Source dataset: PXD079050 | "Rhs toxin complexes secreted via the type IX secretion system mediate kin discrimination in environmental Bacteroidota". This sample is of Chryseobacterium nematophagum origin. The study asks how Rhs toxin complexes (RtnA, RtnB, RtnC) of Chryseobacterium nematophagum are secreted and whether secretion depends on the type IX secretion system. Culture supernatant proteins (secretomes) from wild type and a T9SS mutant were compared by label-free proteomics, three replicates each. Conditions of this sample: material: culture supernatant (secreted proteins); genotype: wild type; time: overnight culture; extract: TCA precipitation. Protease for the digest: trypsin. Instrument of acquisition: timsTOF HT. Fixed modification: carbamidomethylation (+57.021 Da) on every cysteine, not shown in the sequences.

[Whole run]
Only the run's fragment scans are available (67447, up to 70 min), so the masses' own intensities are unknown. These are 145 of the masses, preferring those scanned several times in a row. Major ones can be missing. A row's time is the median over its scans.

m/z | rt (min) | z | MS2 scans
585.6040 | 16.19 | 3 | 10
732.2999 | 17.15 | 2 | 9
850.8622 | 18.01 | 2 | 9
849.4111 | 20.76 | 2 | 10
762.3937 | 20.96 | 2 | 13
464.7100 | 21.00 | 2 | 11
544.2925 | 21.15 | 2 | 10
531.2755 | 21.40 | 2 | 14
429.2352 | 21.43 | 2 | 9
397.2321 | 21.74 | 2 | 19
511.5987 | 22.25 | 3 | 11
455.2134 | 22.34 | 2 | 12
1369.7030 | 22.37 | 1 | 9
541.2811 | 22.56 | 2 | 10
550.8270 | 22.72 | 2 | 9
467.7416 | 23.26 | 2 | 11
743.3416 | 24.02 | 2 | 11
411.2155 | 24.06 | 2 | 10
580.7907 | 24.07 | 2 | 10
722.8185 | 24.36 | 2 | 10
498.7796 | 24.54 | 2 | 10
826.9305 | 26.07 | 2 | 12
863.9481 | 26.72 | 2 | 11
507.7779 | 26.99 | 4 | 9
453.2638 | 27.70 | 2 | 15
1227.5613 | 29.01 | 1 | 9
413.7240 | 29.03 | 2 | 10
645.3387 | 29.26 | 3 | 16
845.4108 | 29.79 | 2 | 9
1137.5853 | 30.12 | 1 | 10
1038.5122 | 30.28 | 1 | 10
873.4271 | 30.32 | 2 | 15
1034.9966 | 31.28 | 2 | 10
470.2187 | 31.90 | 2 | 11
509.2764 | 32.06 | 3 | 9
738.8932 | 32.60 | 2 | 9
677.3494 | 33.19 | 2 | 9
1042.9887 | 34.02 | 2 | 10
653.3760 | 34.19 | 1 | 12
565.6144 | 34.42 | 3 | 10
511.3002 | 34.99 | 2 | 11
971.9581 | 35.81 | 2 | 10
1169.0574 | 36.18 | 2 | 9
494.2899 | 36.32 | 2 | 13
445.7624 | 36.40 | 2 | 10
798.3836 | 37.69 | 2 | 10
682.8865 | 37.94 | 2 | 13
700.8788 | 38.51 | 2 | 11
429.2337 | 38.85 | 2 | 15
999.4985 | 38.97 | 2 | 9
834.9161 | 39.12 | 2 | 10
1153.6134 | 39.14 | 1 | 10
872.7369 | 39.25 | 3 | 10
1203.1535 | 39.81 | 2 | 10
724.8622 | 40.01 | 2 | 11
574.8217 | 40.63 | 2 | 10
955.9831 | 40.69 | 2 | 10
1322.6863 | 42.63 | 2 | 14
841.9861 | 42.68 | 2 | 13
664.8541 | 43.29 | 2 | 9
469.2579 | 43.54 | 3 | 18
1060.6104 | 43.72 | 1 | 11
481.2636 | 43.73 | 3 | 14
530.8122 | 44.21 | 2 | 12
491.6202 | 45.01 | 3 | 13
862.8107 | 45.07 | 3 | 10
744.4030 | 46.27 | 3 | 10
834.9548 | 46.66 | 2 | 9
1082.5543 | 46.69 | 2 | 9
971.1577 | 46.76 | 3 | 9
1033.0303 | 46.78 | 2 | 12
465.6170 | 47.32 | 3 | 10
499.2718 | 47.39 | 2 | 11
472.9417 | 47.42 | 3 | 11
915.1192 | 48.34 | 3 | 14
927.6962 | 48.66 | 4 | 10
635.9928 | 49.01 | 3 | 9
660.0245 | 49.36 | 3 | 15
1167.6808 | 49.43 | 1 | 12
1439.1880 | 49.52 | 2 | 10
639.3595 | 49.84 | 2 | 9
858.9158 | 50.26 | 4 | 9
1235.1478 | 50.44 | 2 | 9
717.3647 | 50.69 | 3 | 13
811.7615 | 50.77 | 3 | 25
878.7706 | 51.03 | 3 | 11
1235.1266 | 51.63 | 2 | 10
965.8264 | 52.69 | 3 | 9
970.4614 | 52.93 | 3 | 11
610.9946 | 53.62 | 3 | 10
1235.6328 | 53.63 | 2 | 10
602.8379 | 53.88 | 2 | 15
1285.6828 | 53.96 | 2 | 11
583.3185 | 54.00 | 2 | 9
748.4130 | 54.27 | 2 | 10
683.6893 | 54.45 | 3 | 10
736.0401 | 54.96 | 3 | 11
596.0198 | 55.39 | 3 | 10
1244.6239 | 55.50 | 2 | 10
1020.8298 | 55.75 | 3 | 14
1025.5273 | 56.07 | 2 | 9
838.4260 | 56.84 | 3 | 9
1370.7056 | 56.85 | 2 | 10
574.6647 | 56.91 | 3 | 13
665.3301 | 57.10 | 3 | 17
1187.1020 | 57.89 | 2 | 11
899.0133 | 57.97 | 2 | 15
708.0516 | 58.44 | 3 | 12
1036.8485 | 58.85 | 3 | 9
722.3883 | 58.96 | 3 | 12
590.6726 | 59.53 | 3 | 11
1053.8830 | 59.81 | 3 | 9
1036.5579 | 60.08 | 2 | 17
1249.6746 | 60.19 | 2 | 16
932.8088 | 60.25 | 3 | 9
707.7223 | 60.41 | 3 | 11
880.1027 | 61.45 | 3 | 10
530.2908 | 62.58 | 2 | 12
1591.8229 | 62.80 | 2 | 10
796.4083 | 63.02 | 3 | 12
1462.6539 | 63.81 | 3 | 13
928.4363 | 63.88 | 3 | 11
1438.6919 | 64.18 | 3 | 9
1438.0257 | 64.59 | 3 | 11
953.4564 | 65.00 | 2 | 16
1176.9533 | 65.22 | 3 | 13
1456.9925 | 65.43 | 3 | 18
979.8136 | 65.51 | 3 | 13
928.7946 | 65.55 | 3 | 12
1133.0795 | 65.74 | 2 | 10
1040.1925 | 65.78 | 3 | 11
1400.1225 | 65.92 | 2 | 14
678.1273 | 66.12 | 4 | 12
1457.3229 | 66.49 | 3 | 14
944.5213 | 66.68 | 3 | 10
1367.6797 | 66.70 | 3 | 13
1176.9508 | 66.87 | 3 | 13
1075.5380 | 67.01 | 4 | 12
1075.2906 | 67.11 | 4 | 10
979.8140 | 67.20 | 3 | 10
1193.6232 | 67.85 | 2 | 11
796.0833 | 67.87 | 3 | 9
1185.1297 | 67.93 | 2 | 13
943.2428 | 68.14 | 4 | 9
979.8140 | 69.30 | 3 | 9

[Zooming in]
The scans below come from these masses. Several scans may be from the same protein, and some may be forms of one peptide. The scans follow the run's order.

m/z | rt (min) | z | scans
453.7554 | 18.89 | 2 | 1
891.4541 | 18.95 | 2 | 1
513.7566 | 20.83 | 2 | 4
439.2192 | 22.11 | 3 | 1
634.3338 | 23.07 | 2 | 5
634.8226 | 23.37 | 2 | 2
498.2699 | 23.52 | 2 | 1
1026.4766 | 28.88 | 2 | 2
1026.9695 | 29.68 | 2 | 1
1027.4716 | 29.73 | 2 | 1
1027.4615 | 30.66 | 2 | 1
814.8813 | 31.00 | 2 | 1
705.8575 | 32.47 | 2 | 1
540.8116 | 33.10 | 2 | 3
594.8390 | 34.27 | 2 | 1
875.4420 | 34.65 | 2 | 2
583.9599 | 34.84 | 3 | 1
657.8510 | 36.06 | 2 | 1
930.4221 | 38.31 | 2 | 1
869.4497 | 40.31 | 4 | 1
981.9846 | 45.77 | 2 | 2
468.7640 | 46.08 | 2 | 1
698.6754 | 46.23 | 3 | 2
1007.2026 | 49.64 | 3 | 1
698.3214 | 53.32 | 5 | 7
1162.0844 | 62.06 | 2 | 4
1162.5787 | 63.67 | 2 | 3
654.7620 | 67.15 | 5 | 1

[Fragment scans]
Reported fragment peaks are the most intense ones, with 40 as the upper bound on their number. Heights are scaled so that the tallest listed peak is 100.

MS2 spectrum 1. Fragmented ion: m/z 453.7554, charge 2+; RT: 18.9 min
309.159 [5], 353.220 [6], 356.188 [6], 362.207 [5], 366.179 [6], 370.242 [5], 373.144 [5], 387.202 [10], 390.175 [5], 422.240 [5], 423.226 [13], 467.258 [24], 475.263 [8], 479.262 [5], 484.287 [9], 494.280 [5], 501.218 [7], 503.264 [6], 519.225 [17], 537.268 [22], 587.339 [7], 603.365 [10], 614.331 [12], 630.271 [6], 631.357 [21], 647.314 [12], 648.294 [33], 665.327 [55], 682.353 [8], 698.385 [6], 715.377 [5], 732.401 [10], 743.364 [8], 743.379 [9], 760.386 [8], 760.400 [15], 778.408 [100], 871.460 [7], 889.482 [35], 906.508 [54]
Peak labels: {"y6": 778.408, "y5": 665.327, "p": 906.508, "y5-NH3": 648.294, "b4-NH3": 467.258, "y4": 537.268, "b5": 631.357, "internal QNFE": 519.225, "b6": 760.400, "y3": 423.226, "y5-H2O": 647.314, "b5-NH3": 614.331, "a6": 732.401, "a5": 603.365, "b4": 484.287, "b6-NH3": 743.379, "b3-NH3": 353.220, "internal LQNF": 503.264, "internal QNF": 390.175, "b3": 370.242}
Proposed sequence: KLQNFEK (98%)
From: DUF4835 family protein (D1632_01270, A0A3M7LD17)

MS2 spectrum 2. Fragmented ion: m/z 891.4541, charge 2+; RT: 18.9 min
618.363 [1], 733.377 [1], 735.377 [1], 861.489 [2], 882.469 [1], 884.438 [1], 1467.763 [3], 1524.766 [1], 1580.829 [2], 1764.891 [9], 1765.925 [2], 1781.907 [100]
Peak labels: {"y12": 1467.763, "y13": 1580.829, "y7": 861.489, "p-H2O++": 882.469, "y6": 733.377, "y5": 618.363}
Proposed sequence: SNINYTVEKDKTNQK (90%)
From: GLPGLI family protein (D1632_02695, A0A3M7LFR4)

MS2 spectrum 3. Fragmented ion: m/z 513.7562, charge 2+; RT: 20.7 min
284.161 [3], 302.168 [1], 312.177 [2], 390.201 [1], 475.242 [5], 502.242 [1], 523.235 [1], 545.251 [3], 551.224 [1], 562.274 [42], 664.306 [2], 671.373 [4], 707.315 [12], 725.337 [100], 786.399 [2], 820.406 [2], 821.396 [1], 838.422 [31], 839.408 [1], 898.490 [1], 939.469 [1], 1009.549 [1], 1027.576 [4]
Peak labels: {"y5": 725.337, "y4": 562.274, "y6": 838.422, "y3": 475.242, "y4-NH3": 545.251, "b3-H2O": 284.161, "y2": 312.177, "y6-H2O": 820.406, "internal YSYH": 551.224, "y6-NH3": 821.396, "y7": 939.469, "b3": 302.168}
Proposed sequence: STIYSYHR (99%)
From: DUF4835 family protein (D1632_01270, A0A3M7LD17)

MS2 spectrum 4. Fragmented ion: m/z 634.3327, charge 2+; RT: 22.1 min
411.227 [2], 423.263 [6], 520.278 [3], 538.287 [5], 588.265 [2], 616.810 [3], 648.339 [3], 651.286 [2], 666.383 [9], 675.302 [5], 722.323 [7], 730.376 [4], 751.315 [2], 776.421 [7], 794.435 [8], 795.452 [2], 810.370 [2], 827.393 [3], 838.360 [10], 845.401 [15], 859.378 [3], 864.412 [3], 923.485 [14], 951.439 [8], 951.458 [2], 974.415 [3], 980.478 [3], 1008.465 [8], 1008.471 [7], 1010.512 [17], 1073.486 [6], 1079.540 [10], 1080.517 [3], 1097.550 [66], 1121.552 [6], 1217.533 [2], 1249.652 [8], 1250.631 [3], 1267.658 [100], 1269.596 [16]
Peak labels: {"p": 1267.658, "y9": 1097.550, "y8": 1010.512, "b8": 845.401, "y7": 923.485, "y9-H2O": 1079.540, "y5": 666.383, "b9": 1008.465, "y6": 794.435, "y3": 423.263, "b10": 1121.552, "y4": 538.287, "b7": 730.376, "b8-H2O": 827.393, "y9-NH3": 1080.517, "y4-H2O": 520.278}
Proposed sequence: GISSEQKDYIK (99%)
From: Uncharacterized protein (D1631_16505, A0A3M7TJF5)

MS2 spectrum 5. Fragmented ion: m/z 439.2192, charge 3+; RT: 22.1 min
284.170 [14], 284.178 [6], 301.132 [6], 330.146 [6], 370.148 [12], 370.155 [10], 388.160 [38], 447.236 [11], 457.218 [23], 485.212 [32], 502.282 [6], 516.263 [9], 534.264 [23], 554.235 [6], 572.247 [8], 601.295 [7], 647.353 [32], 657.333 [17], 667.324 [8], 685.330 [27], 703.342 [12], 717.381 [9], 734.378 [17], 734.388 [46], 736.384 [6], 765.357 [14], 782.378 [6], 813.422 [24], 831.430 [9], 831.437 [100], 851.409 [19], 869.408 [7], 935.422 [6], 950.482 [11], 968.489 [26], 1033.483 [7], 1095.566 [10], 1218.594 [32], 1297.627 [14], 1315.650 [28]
Peak labels: -
Proposed sequence: unknown

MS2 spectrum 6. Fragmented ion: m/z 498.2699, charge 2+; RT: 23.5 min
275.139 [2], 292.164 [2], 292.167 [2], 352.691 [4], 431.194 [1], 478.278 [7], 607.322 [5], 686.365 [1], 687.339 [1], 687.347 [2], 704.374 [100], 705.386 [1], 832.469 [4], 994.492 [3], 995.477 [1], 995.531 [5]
Peak labels: {"y6": 704.374, "y4": 478.278, "y5": 607.322, "p": 995.531, "y6++": 352.691, "y7": 832.469, "y6-NH3": 687.347, "b2": 292.164, "b2-NH3": 275.139, "internal PEGF": 431.194, "y6-H2O": 686.365}
Proposed sequence: YKPEGFVR (99%)
From: SRPBCC domain-containing protein (D1631_06570, A0A3M7TEW5)

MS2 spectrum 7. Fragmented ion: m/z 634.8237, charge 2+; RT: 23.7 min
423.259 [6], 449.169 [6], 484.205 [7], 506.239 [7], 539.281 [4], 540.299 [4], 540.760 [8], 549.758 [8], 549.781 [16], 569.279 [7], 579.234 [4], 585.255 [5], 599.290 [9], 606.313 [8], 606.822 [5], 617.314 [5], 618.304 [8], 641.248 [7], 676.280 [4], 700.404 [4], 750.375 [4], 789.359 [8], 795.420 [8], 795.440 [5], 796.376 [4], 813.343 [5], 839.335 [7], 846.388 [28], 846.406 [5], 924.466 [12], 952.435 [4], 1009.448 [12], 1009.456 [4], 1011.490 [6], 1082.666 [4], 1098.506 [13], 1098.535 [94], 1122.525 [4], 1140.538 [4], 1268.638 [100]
Relative to scan 4, the neutral mass is about 0.98 Da heavier. Shared peaks include that scan's y3. Moved by the same mass: that scan's b8 to 846.388, b9 to 1009.448, b10 to 1122.525, y6 to 795.420, y7 to 924.466.
Peak labels: {"p": 1268.638, "y9": 1098.535, "b8": 846.388, "b9": 1009.448, "y7": 924.466, "y6": 795.420, "y10++": 606.313, "y9-H2O++": 540.760, "y3": 423.259, "y8": 1011.490, "b6-H2O": 585.255, "b10": 1122.525}
Proposed sequence: GISSEQ[+0.9840]KDYIK (98%)
From: Uncharacterized protein (D1631_16505, A0A3M7TJF5)

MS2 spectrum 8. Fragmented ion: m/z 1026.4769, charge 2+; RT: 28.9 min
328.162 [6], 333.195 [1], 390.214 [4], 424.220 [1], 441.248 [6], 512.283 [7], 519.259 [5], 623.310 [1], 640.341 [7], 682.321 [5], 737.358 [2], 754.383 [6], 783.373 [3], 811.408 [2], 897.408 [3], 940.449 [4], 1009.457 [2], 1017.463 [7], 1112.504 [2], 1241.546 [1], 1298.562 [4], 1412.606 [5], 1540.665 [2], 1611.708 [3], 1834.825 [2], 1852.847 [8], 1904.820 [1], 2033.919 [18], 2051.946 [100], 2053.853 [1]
Peak labels: {"p": 2051.946, "y16": 1852.847, "p-H2O++": 1017.463, "b6": 640.341, "b5": 512.283, "b3": 328.162, "b7": 754.383, "b4": 441.248, "y12": 1412.606, "y5": 682.321, "y4": 519.259, "y11": 1298.562, "y3": 390.214, "b9": 940.449, "y7": 897.408, "y6": 783.373, "y14": 1611.708, "b7-NH3": 737.358, "y9": 1112.504, "y16-H2O": 1834.825, "y13": 1540.665, "b8": 811.408, "y2": 333.195, "y10": 1241.546, "b4-NH3": 424.220, "b6-NH3": 623.310}
Proposed sequence: AQQIAQNGESQNTYEGWK (99%)
From: DUF4835 family protein (D1632_01270, A0A3M7LD17)

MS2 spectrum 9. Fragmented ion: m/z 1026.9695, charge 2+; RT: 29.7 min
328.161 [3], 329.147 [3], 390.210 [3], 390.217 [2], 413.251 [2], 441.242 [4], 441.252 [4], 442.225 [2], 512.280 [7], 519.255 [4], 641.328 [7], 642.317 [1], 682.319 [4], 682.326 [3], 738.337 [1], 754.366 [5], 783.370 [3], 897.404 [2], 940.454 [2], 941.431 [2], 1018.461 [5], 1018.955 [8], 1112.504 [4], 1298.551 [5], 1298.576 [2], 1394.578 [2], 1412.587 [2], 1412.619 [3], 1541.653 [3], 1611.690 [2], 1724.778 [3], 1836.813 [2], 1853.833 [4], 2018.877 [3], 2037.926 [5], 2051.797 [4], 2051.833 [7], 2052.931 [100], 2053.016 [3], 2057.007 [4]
Compared with scan 8, the neutral mass is about 0.99 Da heavier. The peaks in common include that scan's y3, y4, y5, y6, y7, y9, y11 and y12. Moved by the same mass: that scan's b6 to 641.328, b9 to 941.431, y13 to 1541.653, y16 to 1853.833.
Peak labels: {"p": 2052.931, "p-NH3++ iso1": 1018.955, "b6": 641.328, "b5": 512.280, "p-NH3++": 1018.461, "y5": 682.319, "y9": 1112.504, "y16": 1853.833, "y4": 519.255, "b4": 441.242, "y6": 783.370, "b3": 328.161, "y12": 1412.619, "y13": 1541.653, "b9": 941.431, "y3": 390.217, "y7": 897.404, "a4": 413.251, "y16-NH3": 1836.813, "y11": 1298.576, "y12-H2O": 1394.578, "b7-NH3": 738.337}
Proposed sequence: AQQIAQ[+0.9840]NGESQNTYEGWK (90%) / AQQ[+0.9840]IAQNGESQNTYEGWK (5%)
From: DUF4835 family protein (D1632_01270, A0A3M7LD17)

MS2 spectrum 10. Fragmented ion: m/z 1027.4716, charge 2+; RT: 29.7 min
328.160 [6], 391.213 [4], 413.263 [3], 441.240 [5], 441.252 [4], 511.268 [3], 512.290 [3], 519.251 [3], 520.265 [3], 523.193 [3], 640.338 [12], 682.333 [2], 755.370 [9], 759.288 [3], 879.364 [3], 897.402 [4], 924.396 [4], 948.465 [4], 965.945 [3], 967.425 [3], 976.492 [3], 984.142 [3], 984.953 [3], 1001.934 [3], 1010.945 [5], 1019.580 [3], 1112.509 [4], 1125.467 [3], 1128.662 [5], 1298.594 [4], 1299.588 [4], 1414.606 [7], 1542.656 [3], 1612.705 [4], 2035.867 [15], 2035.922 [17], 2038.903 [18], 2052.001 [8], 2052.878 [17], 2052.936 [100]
Peak labels: {"p": 2052.936, "b6": 640.338, "b7": 755.370, "b3": 328.160, "b4": 441.240, "y7": 897.402, "b9-NH3": 924.396, "y14": 1612.705, "y9": 1112.509, "b5": 512.290, "y4": 519.251, "y5": 682.333}
Proposed sequence: AQQIAQN[+0.9840]GESQNTYEGWK picked at isotope +1 (80%)
From: DUF4835 family protein (D1632_01270, A0A3M7LD17), if the peptide is right

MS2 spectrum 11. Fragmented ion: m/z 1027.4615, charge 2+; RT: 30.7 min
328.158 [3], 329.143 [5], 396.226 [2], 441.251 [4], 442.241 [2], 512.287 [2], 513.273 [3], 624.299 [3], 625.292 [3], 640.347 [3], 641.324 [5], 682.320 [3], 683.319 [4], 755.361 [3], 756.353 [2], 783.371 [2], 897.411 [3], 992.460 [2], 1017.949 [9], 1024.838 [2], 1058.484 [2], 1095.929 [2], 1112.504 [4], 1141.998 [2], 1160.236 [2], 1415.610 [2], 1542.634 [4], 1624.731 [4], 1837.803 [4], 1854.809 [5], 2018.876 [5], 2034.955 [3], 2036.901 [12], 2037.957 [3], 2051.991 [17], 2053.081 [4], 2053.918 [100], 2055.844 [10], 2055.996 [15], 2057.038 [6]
Against scan 9, this peptide measures about 0.98 Da heavier. Recurring here: scan 9's b3, b4, b5, b6, y5, y6, y7 and y9. Shifted by that mass: scan 9's y13 to 1542.634, y16 to 1854.809.
Peak labels: {"p": 2053.918, "y16": 1854.809, "b6": 641.324, "b4": 441.251, "y9": 1112.504, "y13": 1542.634, "y16-NH3": 1837.803, "y5": 682.320, "b6-NH3": 624.299, "b3": 328.158, "y7": 897.411, "b7": 756.353, "b5": 512.287, "y6": 783.371}
Proposed sequence: AQQIAQ[+0.9840]N[+0.9840]GESQNTYEGWK (98%)
From: DUF4835 family protein (D1632_01270, A0A3M7LD17)

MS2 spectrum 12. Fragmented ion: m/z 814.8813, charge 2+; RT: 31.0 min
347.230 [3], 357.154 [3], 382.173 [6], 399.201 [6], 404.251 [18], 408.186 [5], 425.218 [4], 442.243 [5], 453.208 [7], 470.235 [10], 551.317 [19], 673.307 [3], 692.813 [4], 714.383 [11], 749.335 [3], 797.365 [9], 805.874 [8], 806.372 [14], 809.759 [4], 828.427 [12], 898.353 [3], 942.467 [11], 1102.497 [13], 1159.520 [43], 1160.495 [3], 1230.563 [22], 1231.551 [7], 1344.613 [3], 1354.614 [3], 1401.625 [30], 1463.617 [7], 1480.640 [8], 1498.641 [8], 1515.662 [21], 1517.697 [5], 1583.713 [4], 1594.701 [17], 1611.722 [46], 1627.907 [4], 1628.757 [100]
Peak labels: {"p": 1628.757, "y10": 1159.520, "y13": 1401.625, "y11": 1230.563, "y14": 1515.662, "y5": 551.317, "y4": 404.251, "p-NH3++": 806.372, "y9": 1102.497, "y7": 828.427, "y6": 714.383, "y8": 942.467, "b5": 470.235, "y14-NH3": 1498.641, "p-H2O++": 805.874, "b5-NH3": 453.208, "b4-NH3": 382.173, "b4": 399.201, "a5": 442.243, "y13-NH3++": 692.813, "y14-H2O++": 749.335, "b9-NH3": 898.353, "y3": 347.230, "internal NGNA": 357.154, "y12": 1344.613}
Proposed sequence: INGNAGCNNYFGTVK (99%)
From: META domain-containing protein (D1632_12950, A0A3M7LAD6)

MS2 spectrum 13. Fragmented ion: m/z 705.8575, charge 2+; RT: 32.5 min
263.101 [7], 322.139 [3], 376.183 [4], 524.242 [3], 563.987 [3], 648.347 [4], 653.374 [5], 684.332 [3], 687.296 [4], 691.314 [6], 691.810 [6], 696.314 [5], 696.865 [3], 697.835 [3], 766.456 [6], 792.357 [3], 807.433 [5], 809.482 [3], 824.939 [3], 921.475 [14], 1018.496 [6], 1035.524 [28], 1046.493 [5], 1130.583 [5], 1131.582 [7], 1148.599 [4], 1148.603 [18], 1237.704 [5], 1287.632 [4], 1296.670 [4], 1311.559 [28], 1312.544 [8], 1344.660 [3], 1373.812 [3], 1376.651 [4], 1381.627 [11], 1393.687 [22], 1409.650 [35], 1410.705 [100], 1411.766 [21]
Peak labels: {"p": 1410.705, "y9": 1035.524, "y10": 1148.603, "y8": 921.475, "b2": 263.101, "y10-NH3": 1131.582, "y9-NH3": 1018.496, "y10-H2O": 1130.583, "y7": 807.433, "y11++": 648.347, "b6-H2O": 687.296, "b3": 376.183, "b7": 792.357}
Proposed sequence: DFINNTSWTGKK (99%)
From: DUF4835 family protein (D1632_01270, A0A3M7LD17)

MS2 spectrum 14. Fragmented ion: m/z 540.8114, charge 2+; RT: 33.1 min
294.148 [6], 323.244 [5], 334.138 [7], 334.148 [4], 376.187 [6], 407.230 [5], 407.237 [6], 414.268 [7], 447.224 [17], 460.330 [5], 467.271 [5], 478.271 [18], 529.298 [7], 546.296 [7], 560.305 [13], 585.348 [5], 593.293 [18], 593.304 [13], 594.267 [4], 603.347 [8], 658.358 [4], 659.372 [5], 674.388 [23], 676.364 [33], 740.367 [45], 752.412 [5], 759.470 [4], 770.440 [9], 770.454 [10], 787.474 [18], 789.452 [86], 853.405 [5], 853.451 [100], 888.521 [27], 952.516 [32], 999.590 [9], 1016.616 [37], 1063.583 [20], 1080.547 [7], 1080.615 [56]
Peak labels: {"y7": 853.451, "y7-CH4SO": 789.452, "p": 1080.615, "y6": 740.367, "y6-CH4SO": 676.364, "y8": 952.516, "y8-CH4SO": 888.521, "b6": 674.388, "y4": 478.271, "y5": 593.293, "b7": 787.474, "internal IFDA": 447.224, "b7-NH3": 770.440, "b5": 603.347, "internal FDA": 334.138, "y4-CH4SO": 414.268, "y5-CH4SO": 529.298, "y2": 294.148, "internal IFD": 376.187, "b3-H2O": 323.244, "b5-H2O": 585.348, "y3": 407.230}
Proposed sequence: KVIFDALM[+15.9949]K (99%)
From: DUF4835 family protein (D1632_01270, A0A3M7LD17)

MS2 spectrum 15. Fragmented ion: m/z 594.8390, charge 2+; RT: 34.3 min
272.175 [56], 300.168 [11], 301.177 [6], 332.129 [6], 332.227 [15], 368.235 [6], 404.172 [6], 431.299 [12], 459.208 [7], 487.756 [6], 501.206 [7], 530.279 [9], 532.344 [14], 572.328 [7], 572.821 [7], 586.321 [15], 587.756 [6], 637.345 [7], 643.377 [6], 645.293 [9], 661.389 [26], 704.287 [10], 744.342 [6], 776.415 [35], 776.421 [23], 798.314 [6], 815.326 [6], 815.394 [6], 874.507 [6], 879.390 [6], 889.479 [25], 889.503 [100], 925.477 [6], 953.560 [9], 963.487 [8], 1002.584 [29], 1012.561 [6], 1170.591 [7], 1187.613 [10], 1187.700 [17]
Peak labels: {"y8": 889.503, "a2": 272.175, "y7": 776.415, "y9": 1002.584, "y6": 661.389, "y3": 332.227, "p-NH3++": 586.321, "y5": 532.344, "y4": 431.299, "b2": 300.168, "internal LDET": 459.208, "y6-H2O": 643.377}
Proposed sequence: WILDETVKGK (99%)
From: META domain-containing protein (D1632_12950, A0A3M7LAD6)

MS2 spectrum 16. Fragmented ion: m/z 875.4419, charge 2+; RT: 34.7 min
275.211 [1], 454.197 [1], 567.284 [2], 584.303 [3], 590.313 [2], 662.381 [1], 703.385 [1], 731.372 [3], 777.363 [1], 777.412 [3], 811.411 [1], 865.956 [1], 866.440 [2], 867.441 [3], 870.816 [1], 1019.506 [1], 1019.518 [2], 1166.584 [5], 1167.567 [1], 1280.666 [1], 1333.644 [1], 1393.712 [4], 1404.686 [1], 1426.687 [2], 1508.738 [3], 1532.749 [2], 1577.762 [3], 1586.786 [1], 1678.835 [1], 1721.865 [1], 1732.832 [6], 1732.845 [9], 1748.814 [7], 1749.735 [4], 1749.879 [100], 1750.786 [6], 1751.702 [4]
Peak labels: {"p": 1749.879, "y10": 1166.584, "y12": 1393.712, "y7": 777.412, "y13": 1508.738, "b6": 584.303, "b7": 731.372, "p-H2O++": 866.440, "b6-NH3": 567.284, "y6": 662.381, "y14++": 811.411, "y15": 1678.835, "y9": 1019.506, "b5-NH3": 454.197, "y2": 275.211}
Proposed sequence: AGLDNLFNQDQTSAKK (99%)
From: DUF4835 family protein (D1632_01270, A0A3M7LD17)

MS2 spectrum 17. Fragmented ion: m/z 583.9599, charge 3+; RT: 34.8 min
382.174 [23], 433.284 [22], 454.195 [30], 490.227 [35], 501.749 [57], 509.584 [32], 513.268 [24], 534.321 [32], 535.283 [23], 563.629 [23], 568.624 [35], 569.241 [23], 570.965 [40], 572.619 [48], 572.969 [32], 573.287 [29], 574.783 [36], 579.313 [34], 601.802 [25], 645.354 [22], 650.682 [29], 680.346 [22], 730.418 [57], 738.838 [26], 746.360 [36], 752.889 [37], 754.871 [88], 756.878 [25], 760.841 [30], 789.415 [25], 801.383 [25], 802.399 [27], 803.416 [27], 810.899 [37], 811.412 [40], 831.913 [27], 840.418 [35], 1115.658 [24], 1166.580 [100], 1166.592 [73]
Peak labels: {"y10": 1166.580, "y13++": 754.871, "y9-NH3++": 501.749, "y14++": 811.412, "y10-H2O++": 574.783, "y13-NH3++": 746.360, "internal DNLF": 490.227, "y5": 534.321, "b5-NH3": 454.195, "b15++": 802.399, "y6-NH3": 645.354, "y4": 433.284}
Proposed sequence: AGLDNLFNQDQTSAKK (90%)
From: DUF4835 family protein (D1632_01270, A0A3M7LD17)

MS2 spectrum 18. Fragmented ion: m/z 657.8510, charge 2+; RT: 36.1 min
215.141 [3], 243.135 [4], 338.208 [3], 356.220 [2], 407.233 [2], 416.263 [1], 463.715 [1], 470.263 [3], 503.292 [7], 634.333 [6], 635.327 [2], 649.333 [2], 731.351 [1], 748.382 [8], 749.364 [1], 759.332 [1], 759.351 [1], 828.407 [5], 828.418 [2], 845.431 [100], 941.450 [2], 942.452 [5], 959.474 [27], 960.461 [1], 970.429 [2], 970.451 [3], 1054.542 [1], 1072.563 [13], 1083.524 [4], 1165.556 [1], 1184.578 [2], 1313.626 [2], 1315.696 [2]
Peak labels: {"y7": 845.431, "y8": 959.474, "y9": 1072.563, "y6": 748.382, "y4": 503.292, "y5": 634.333, "y7-NH3": 828.407, "y8-NH3": 942.452, "b2": 243.135, "a2": 215.141, "b3-H2O": 338.208, "b4": 470.263, "b3": 356.220, "p-NH3++": 649.333, "y9-H2O": 1054.542, "y6-NH3": 731.351, "y3": 416.263}
Proposed sequence: EILNPNMSQLR (99%)
From: DUF4835 family protein (D1632_01270, A0A3M7LD17)

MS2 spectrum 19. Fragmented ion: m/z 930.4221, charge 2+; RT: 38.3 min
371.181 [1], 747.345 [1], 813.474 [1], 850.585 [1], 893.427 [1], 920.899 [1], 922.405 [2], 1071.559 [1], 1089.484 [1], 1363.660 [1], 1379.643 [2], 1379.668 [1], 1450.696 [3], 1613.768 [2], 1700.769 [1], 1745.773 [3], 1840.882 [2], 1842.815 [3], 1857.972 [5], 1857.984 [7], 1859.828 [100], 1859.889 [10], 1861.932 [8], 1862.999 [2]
Peak labels: {"p": 1859.828, "y11": 1450.696, "y12": 1613.768, "y6": 813.474, "y8": 1071.559, "y10": 1363.660}
Proposed sequence: DMYSYEEERPLNWK (90%)
From: GLPGLI family protein (D1632_02695, A0A3M7LFR4)

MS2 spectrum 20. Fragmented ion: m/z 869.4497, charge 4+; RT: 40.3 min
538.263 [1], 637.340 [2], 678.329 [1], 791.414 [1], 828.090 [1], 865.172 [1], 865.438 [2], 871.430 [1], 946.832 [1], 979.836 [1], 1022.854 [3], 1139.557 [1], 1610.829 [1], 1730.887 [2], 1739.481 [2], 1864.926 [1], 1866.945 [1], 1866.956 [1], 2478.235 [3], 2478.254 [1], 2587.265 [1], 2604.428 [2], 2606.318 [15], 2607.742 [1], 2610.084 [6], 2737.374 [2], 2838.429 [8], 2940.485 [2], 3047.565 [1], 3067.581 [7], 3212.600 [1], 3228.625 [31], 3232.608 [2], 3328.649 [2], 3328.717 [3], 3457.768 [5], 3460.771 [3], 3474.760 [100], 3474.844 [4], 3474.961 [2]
Peak labels: {"p": 3474.760, "y28": 3228.625, "y23": 2606.318, "y25": 2838.429, "y22": 2478.235, "y24": 2737.374, "b5": 637.340, "b29": 3328.649, "y14": 1610.829, "y6": 678.329, "y27-H2O": 3047.565, "b4": 538.263, "y10": 1139.557, "y7": 791.414, "y26+++": 979.836, "b16": 1864.926}
Proposed sequence: FVYQVTMKPEVANKNDIKTENAYLDISSEK (90%)
From: GLPGLI family protein (D1632_02695, A0A3M7LFR4)

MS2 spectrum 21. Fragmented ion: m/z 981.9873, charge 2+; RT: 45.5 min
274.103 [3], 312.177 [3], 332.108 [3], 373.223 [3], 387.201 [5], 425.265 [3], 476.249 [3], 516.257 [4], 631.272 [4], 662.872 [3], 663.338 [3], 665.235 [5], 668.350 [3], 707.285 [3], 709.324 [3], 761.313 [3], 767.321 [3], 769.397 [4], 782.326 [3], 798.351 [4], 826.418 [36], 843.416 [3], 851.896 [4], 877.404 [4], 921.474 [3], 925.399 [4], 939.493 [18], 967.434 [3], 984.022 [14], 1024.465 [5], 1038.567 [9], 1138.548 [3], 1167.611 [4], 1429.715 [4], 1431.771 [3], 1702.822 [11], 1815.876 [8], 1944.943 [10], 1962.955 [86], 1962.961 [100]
Peak labels: {"p": 1962.961, "y7": 826.418, "y8": 939.493, "y15": 1702.822, "y9": 1038.567, "y16": 1815.876, "b4-H2O": 387.201, "b9": 1024.465, "b6-H2O": 631.272, "y15++": 851.896, "y6": 769.397, "b8": 925.399, "y10": 1167.611, "y12": 1429.715, "internal GSE": 274.103, "y5": 668.350, "internal SED": 332.108, "y8-H2O": 921.474, "y2": 312.177, "y3": 425.265}
Proposed sequence: FIGSEDFEVLGTNEIHR (99%)
From: UDP-3-O-(3-hydroxymyristoyl)glucosamine N-acyltransferase (D1632_06760, A0A3M7LAV7)

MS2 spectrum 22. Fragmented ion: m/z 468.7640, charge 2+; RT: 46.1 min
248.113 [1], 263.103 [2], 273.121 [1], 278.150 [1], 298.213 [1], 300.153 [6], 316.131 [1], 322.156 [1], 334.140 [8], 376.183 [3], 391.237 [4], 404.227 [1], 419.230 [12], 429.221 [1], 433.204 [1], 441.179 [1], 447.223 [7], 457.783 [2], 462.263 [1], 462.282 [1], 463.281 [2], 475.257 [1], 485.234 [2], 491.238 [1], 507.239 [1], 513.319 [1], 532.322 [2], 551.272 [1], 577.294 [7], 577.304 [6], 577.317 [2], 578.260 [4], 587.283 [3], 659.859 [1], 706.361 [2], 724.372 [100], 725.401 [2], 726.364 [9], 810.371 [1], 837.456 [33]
Peak labels: {"y6": 724.372, "y7": 837.456, "y7++": 419.230, "internal FDA": 334.140, "internal IFDA": 447.223, "internal DAL": 300.153, "y5": 577.304, "y3": 391.237, "internal FD": 263.103, "y6-H2O": 706.361, "y4": 462.282, "b4": 475.257, "y2": 278.150}
Proposed sequence: VIFDALMK (99%)
From: DUF4835 family protein (D1632_01270, A0A3M7LD17)

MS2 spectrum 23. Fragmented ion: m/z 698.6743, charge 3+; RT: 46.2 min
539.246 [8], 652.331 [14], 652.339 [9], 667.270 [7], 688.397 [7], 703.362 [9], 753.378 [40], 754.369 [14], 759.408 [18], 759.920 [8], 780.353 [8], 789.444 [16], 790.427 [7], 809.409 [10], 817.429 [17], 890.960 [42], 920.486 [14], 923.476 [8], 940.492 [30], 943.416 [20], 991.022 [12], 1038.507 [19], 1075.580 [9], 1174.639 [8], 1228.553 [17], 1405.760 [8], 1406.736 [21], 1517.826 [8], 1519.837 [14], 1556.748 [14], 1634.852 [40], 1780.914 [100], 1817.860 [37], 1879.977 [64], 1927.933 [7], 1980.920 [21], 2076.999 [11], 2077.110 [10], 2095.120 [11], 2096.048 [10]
Peak labels: {"y6": 753.378, "y9": 1038.507, "y5": 652.331, "y4": 539.246, "y8": 923.476}
Proposed sequence: QDVDHALYIDGITINDYK picked at isotope +1 (90%)
From: Uncharacterized protein (D1632_13200, A0A3M7L9A7)
Probably mixed in: LTVFDISGKNVMTQNVTVK, 3+, precursor 698.71. Ions: y6 688.397, y7 789.444, y8 920.486, b10 1075.580, b13 1406.736

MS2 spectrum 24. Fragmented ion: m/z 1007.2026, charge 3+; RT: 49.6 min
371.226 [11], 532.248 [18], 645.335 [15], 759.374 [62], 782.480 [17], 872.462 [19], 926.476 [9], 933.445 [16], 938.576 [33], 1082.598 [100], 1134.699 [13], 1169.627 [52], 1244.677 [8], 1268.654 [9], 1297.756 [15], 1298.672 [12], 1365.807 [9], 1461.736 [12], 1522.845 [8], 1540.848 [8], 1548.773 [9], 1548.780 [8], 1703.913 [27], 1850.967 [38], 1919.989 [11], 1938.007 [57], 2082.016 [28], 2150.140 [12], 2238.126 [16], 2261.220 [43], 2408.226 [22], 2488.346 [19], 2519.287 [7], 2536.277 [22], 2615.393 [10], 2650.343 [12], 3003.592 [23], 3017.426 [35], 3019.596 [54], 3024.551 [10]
Peak labels: {"y9": 1082.598, "y6": 759.374, "b18": 1938.007, "p": 3019.596, "y10": 1169.627, "b21": 2261.220, "b17": 1850.967, "b9": 938.576, "y18": 2082.016, "b16-H2O": 1703.913, "y21": 2408.226, "y22": 2536.277, "y7": 872.462, "b23": 2488.346, "y4": 532.248, "b8": 782.480, "y19": 2238.126, "y5": 645.335, "b12": 1297.756, "b11": 1134.699, "y11": 1298.672, "y12": 1461.736, "b4": 371.226, "b18-H2O": 1919.989, "y22++": 1268.654, "y13": 1548.773, "b15-H2O": 1540.848, "b23++": 1244.677}
Proposed sequence: GTIVIQAVRPVYSSSYESPLINLQDNR (99%)
From: DUF4835 family protein (D1632_01270, A0A3M7LD17)

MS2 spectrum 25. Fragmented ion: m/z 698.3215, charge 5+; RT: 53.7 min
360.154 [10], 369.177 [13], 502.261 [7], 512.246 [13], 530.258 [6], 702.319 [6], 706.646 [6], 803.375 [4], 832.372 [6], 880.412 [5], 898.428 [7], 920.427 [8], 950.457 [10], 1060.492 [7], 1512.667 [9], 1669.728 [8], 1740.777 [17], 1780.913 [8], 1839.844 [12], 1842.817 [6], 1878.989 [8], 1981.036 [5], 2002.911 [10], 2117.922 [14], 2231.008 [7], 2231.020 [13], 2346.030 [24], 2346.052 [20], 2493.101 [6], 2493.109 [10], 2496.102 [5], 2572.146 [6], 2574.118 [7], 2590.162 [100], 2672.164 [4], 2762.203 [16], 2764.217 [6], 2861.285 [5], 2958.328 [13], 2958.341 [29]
Peak labels: -
Proposed sequence: unidentified

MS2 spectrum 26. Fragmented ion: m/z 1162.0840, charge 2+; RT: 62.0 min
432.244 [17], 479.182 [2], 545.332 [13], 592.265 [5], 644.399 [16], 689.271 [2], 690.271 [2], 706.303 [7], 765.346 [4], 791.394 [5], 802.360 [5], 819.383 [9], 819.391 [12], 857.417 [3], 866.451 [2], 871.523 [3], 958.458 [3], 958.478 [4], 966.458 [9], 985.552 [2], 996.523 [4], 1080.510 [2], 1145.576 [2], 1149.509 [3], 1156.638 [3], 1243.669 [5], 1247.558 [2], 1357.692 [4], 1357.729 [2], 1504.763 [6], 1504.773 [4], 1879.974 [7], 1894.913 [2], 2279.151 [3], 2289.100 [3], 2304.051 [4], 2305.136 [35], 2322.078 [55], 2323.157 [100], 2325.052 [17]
Peak labels: {"p": 2323.157, "y4": 432.244, "y6": 644.399, "y5": 545.332, "b7": 819.391, "b8": 966.458, "b6": 706.303, "a7": 791.394, "b7-NH3": 802.360, "b5": 592.265, "y13": 1243.669, "y14": 1357.692, "y15": 1504.773, "y19++": 996.523, "y9": 871.523, "y12": 1156.638, "b10-H2O": 1149.509, "b9": 1080.510, "y17++": 866.451, "y10": 985.552, "b6-NH3": 689.271}
Proposed sequence: SDEIFNIFNSGNNGGIVIGDLK (99%)
From: DUF4835 family protein (D1632_01270, A0A3M7LD17)

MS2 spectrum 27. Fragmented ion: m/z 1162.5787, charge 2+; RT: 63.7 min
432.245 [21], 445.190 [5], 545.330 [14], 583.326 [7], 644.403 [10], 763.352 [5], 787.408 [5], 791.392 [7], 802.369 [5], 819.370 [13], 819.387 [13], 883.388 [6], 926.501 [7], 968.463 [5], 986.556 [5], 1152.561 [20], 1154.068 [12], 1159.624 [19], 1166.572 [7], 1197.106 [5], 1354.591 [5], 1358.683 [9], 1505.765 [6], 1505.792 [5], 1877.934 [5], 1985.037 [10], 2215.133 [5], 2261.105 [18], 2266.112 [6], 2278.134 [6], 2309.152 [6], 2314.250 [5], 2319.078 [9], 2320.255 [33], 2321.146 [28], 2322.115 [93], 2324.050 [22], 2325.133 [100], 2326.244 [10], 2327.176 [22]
Compared with scan 26, this peptide measures about 0.99 Da heavier. The peaks in common include that scan's b7, y4, y5 and y6. Shifted by that mass: scan 26's y10 to 986.556, y14 to 1358.683, y15 to 1505.765.
Peak labels: {"y4": 432.245, "y5": 545.330, "b7": 819.387, "p-NH3++": 1154.068, "y6": 644.403, "y14": 1358.683, "a7": 791.392, "y15": 1505.765, "y10": 986.556, "b7-NH3": 802.369, "b4": 445.190}
Proposed sequence: SDEIFNIFNSGNN[+0.9840]GGIVIGDLK (80%)
From: DUF4835 family protein (D1632_01270, A0A3M7LD17), if the peptide is right

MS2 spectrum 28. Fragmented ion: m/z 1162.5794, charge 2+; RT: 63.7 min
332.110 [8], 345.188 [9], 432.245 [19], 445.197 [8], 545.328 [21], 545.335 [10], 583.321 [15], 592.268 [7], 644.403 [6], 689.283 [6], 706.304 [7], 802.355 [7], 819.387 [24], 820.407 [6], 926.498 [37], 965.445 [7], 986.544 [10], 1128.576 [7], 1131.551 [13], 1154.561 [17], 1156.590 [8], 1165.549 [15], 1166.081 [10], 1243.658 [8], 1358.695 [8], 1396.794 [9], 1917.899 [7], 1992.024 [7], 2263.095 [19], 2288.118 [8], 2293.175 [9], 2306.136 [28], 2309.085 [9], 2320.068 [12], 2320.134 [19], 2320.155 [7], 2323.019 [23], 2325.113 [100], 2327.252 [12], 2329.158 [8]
Peak labels: {"b7": 819.387, "y5": 545.328, "y4": 432.245, "y10": 986.544, "b4": 445.197, "b3": 332.110, "y14": 1358.695, "b6": 706.304, "b7-NH3": 802.355, "b5": 592.268, "y6": 644.403, "b6-NH3": 689.283}
Proposed sequence: SDEIFNIFNSGNN[+0.9840]GGIVIGDLK (50%) / SDEIFNIFN[+0.9840]SGNNGGIVIGDLK (35%)
From: DUF4835 family protein (D1632_01270, A0A3M7LD17)

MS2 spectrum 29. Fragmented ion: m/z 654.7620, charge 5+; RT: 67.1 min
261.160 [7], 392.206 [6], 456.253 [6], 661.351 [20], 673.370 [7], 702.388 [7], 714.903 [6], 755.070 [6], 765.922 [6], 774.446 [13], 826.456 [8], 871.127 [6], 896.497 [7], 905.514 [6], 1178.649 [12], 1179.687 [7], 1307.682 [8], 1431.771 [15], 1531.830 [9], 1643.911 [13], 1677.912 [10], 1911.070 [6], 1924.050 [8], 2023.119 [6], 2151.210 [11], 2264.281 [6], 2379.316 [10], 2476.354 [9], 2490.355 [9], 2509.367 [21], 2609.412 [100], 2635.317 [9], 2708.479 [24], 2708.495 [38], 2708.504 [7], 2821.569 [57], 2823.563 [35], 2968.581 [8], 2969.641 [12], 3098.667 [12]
Peak labels: {"b24": 2609.412, "y26": 2821.569, "y25": 2708.479, "y6": 661.351, "y7": 774.446, "y11": 1178.649, "y20": 2151.210, "y22": 2379.316, "y23-H2O": 2490.355, "y18": 1924.050, "y27": 2968.581, "internal FL": 261.160, "y19": 2023.119, "y8++": 456.253, "y21": 2264.281, "y13++": 714.903}
Proposed sequence: GLMFLVTEDLKVAVSTHHIPVAHIAENISK (90%)
From: 4-hydroxythreonine-4-phosphate dehydrogenase PdxA (pdxA, A0A3M7TJ93)

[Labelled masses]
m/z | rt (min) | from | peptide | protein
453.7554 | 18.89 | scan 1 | KLQNFEK | DUF4835 family protein (A0A3M7LD17)
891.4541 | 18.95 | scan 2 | SNINYTVEKDKTNQK | GLPGLI family protein (A0A3M7LFR4)
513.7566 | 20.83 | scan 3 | STIYSYHR | DUF4835 family protein (A0A3M7LD17)
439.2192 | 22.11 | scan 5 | unknown | -
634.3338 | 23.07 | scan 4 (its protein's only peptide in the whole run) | GISSEQKDYIK | Uncharacterized protein (A0A3M7TJF5) (rests on one peptide)
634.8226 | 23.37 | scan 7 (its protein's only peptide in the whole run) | GISSEQ[+0.9840]KDYIK | Uncharacterized protein (A0A3M7TJF5) (rests on one peptide)
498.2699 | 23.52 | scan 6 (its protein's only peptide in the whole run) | YKPEGFVR | SRPBCC domain-containing protein (A0A3M7TEW5) (rests on one peptide)
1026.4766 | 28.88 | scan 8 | AQQIAQNGESQNTYEGWK | DUF4835 family protein (A0A3M7LD17)
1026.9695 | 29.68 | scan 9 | AQQIAQ[+0.9840]NGESQNTYEGWK (site uncertain) | DUF4835 family protein (A0A3M7LD17)
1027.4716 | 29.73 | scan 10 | AQQIAQN[+0.9840]GESQNTYEGWK picked at isotope +1 (uncertain) | DUF4835 family protein (A0A3M7LD17), if the peptide is right
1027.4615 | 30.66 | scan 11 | AQQIAQ[+0.9840]N[+0.9840]GESQNTYEGWK | DUF4835 family protein (A0A3M7LD17)
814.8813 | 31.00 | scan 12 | INGNAGCNNYFGTVK | META domain-containing protein (A0A3M7LAD6)
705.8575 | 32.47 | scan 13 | DFINNTSWTGKK | DUF4835 family protein (A0A3M7LD17)
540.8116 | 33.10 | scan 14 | KVIFDALM[+15.9949]K | DUF4835 family protein (A0A3M7LD17)
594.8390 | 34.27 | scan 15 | WILDETVKGK | META domain-containing protein (A0A3M7LAD6)
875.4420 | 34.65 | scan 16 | AGLDNLFNQDQTSAKK | DUF4835 family protein (A0A3M7LD17)
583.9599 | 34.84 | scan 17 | AGLDNLFNQDQTSAKK | DUF4835 family protein (A0A3M7LD17)
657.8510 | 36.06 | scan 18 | EILNPNMSQLR | DUF4835 family protein (A0A3M7LD17)
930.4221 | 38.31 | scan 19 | DMYSYEEERPLNWK | GLPGLI family protein (A0A3M7LFR4)
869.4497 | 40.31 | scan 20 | FVYQVTMKPEVANKNDIKTENAYLDISSEK | GLPGLI family protein (A0A3M7LFR4)
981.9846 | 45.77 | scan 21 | FIGSEDFEVLGTNEIHR | UDP-3-O-(3-hydroxymyristoyl)glucosamine N-acyltransferase (A0A3M7LAV7)
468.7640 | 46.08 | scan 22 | VIFDALMK | DUF4835 family protein (A0A3M7LD17)
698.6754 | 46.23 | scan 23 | QDVDHALYIDGITINDYK picked at isotope +1 | Uncharacterized protein (A0A3M7L9A7)
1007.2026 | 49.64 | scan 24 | GTIVIQAVRPVYSSSYESPLINLQDNR | DUF4835 family protein (A0A3M7LD17)
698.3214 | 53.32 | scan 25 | unknown | -
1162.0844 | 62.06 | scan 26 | SDEIFNIFNSGNNGGIVIGDLK | DUF4835 family protein (A0A3M7LD17)
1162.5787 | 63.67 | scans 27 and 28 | SDEIFNIFNSGNN[+0.9840]GGIVIGDLK (uncertain) | DUF4835 family protein (A0A3M7LD17), if the peptide is right
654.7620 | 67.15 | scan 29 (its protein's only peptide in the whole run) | GLMFLVTEDLKVAVSTHHIPVAHIAENISK | pdxA (rests on one peptide)

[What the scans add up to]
- Scans 1, 3, 8, 9, 11, 13, 14, 16, 17, 18, 22, 24, 26 and 28: 10 peptides of DUF4835 family protein (D1632_01270, A0A3M7LD17). These scans cover residues 50-67, 86-112, 166-183, 197-239 and 261-282 of its 300 residues. Scans 10 and 27 may belong here too.
- Scans 2, 19 and 20: 3 peptides of GLPGLI family protein (D1632_02695, A0A3M7LFR4). These scans cover residues 23-52, 89-103 and 113-126 of its 288 residues.
- Scans 12 and 15: 2 peptides of META domain-containing protein (D1632_12950, A0A3M7LAD6). These scans cover residues 40-49 and 60-74 of its 136 residues.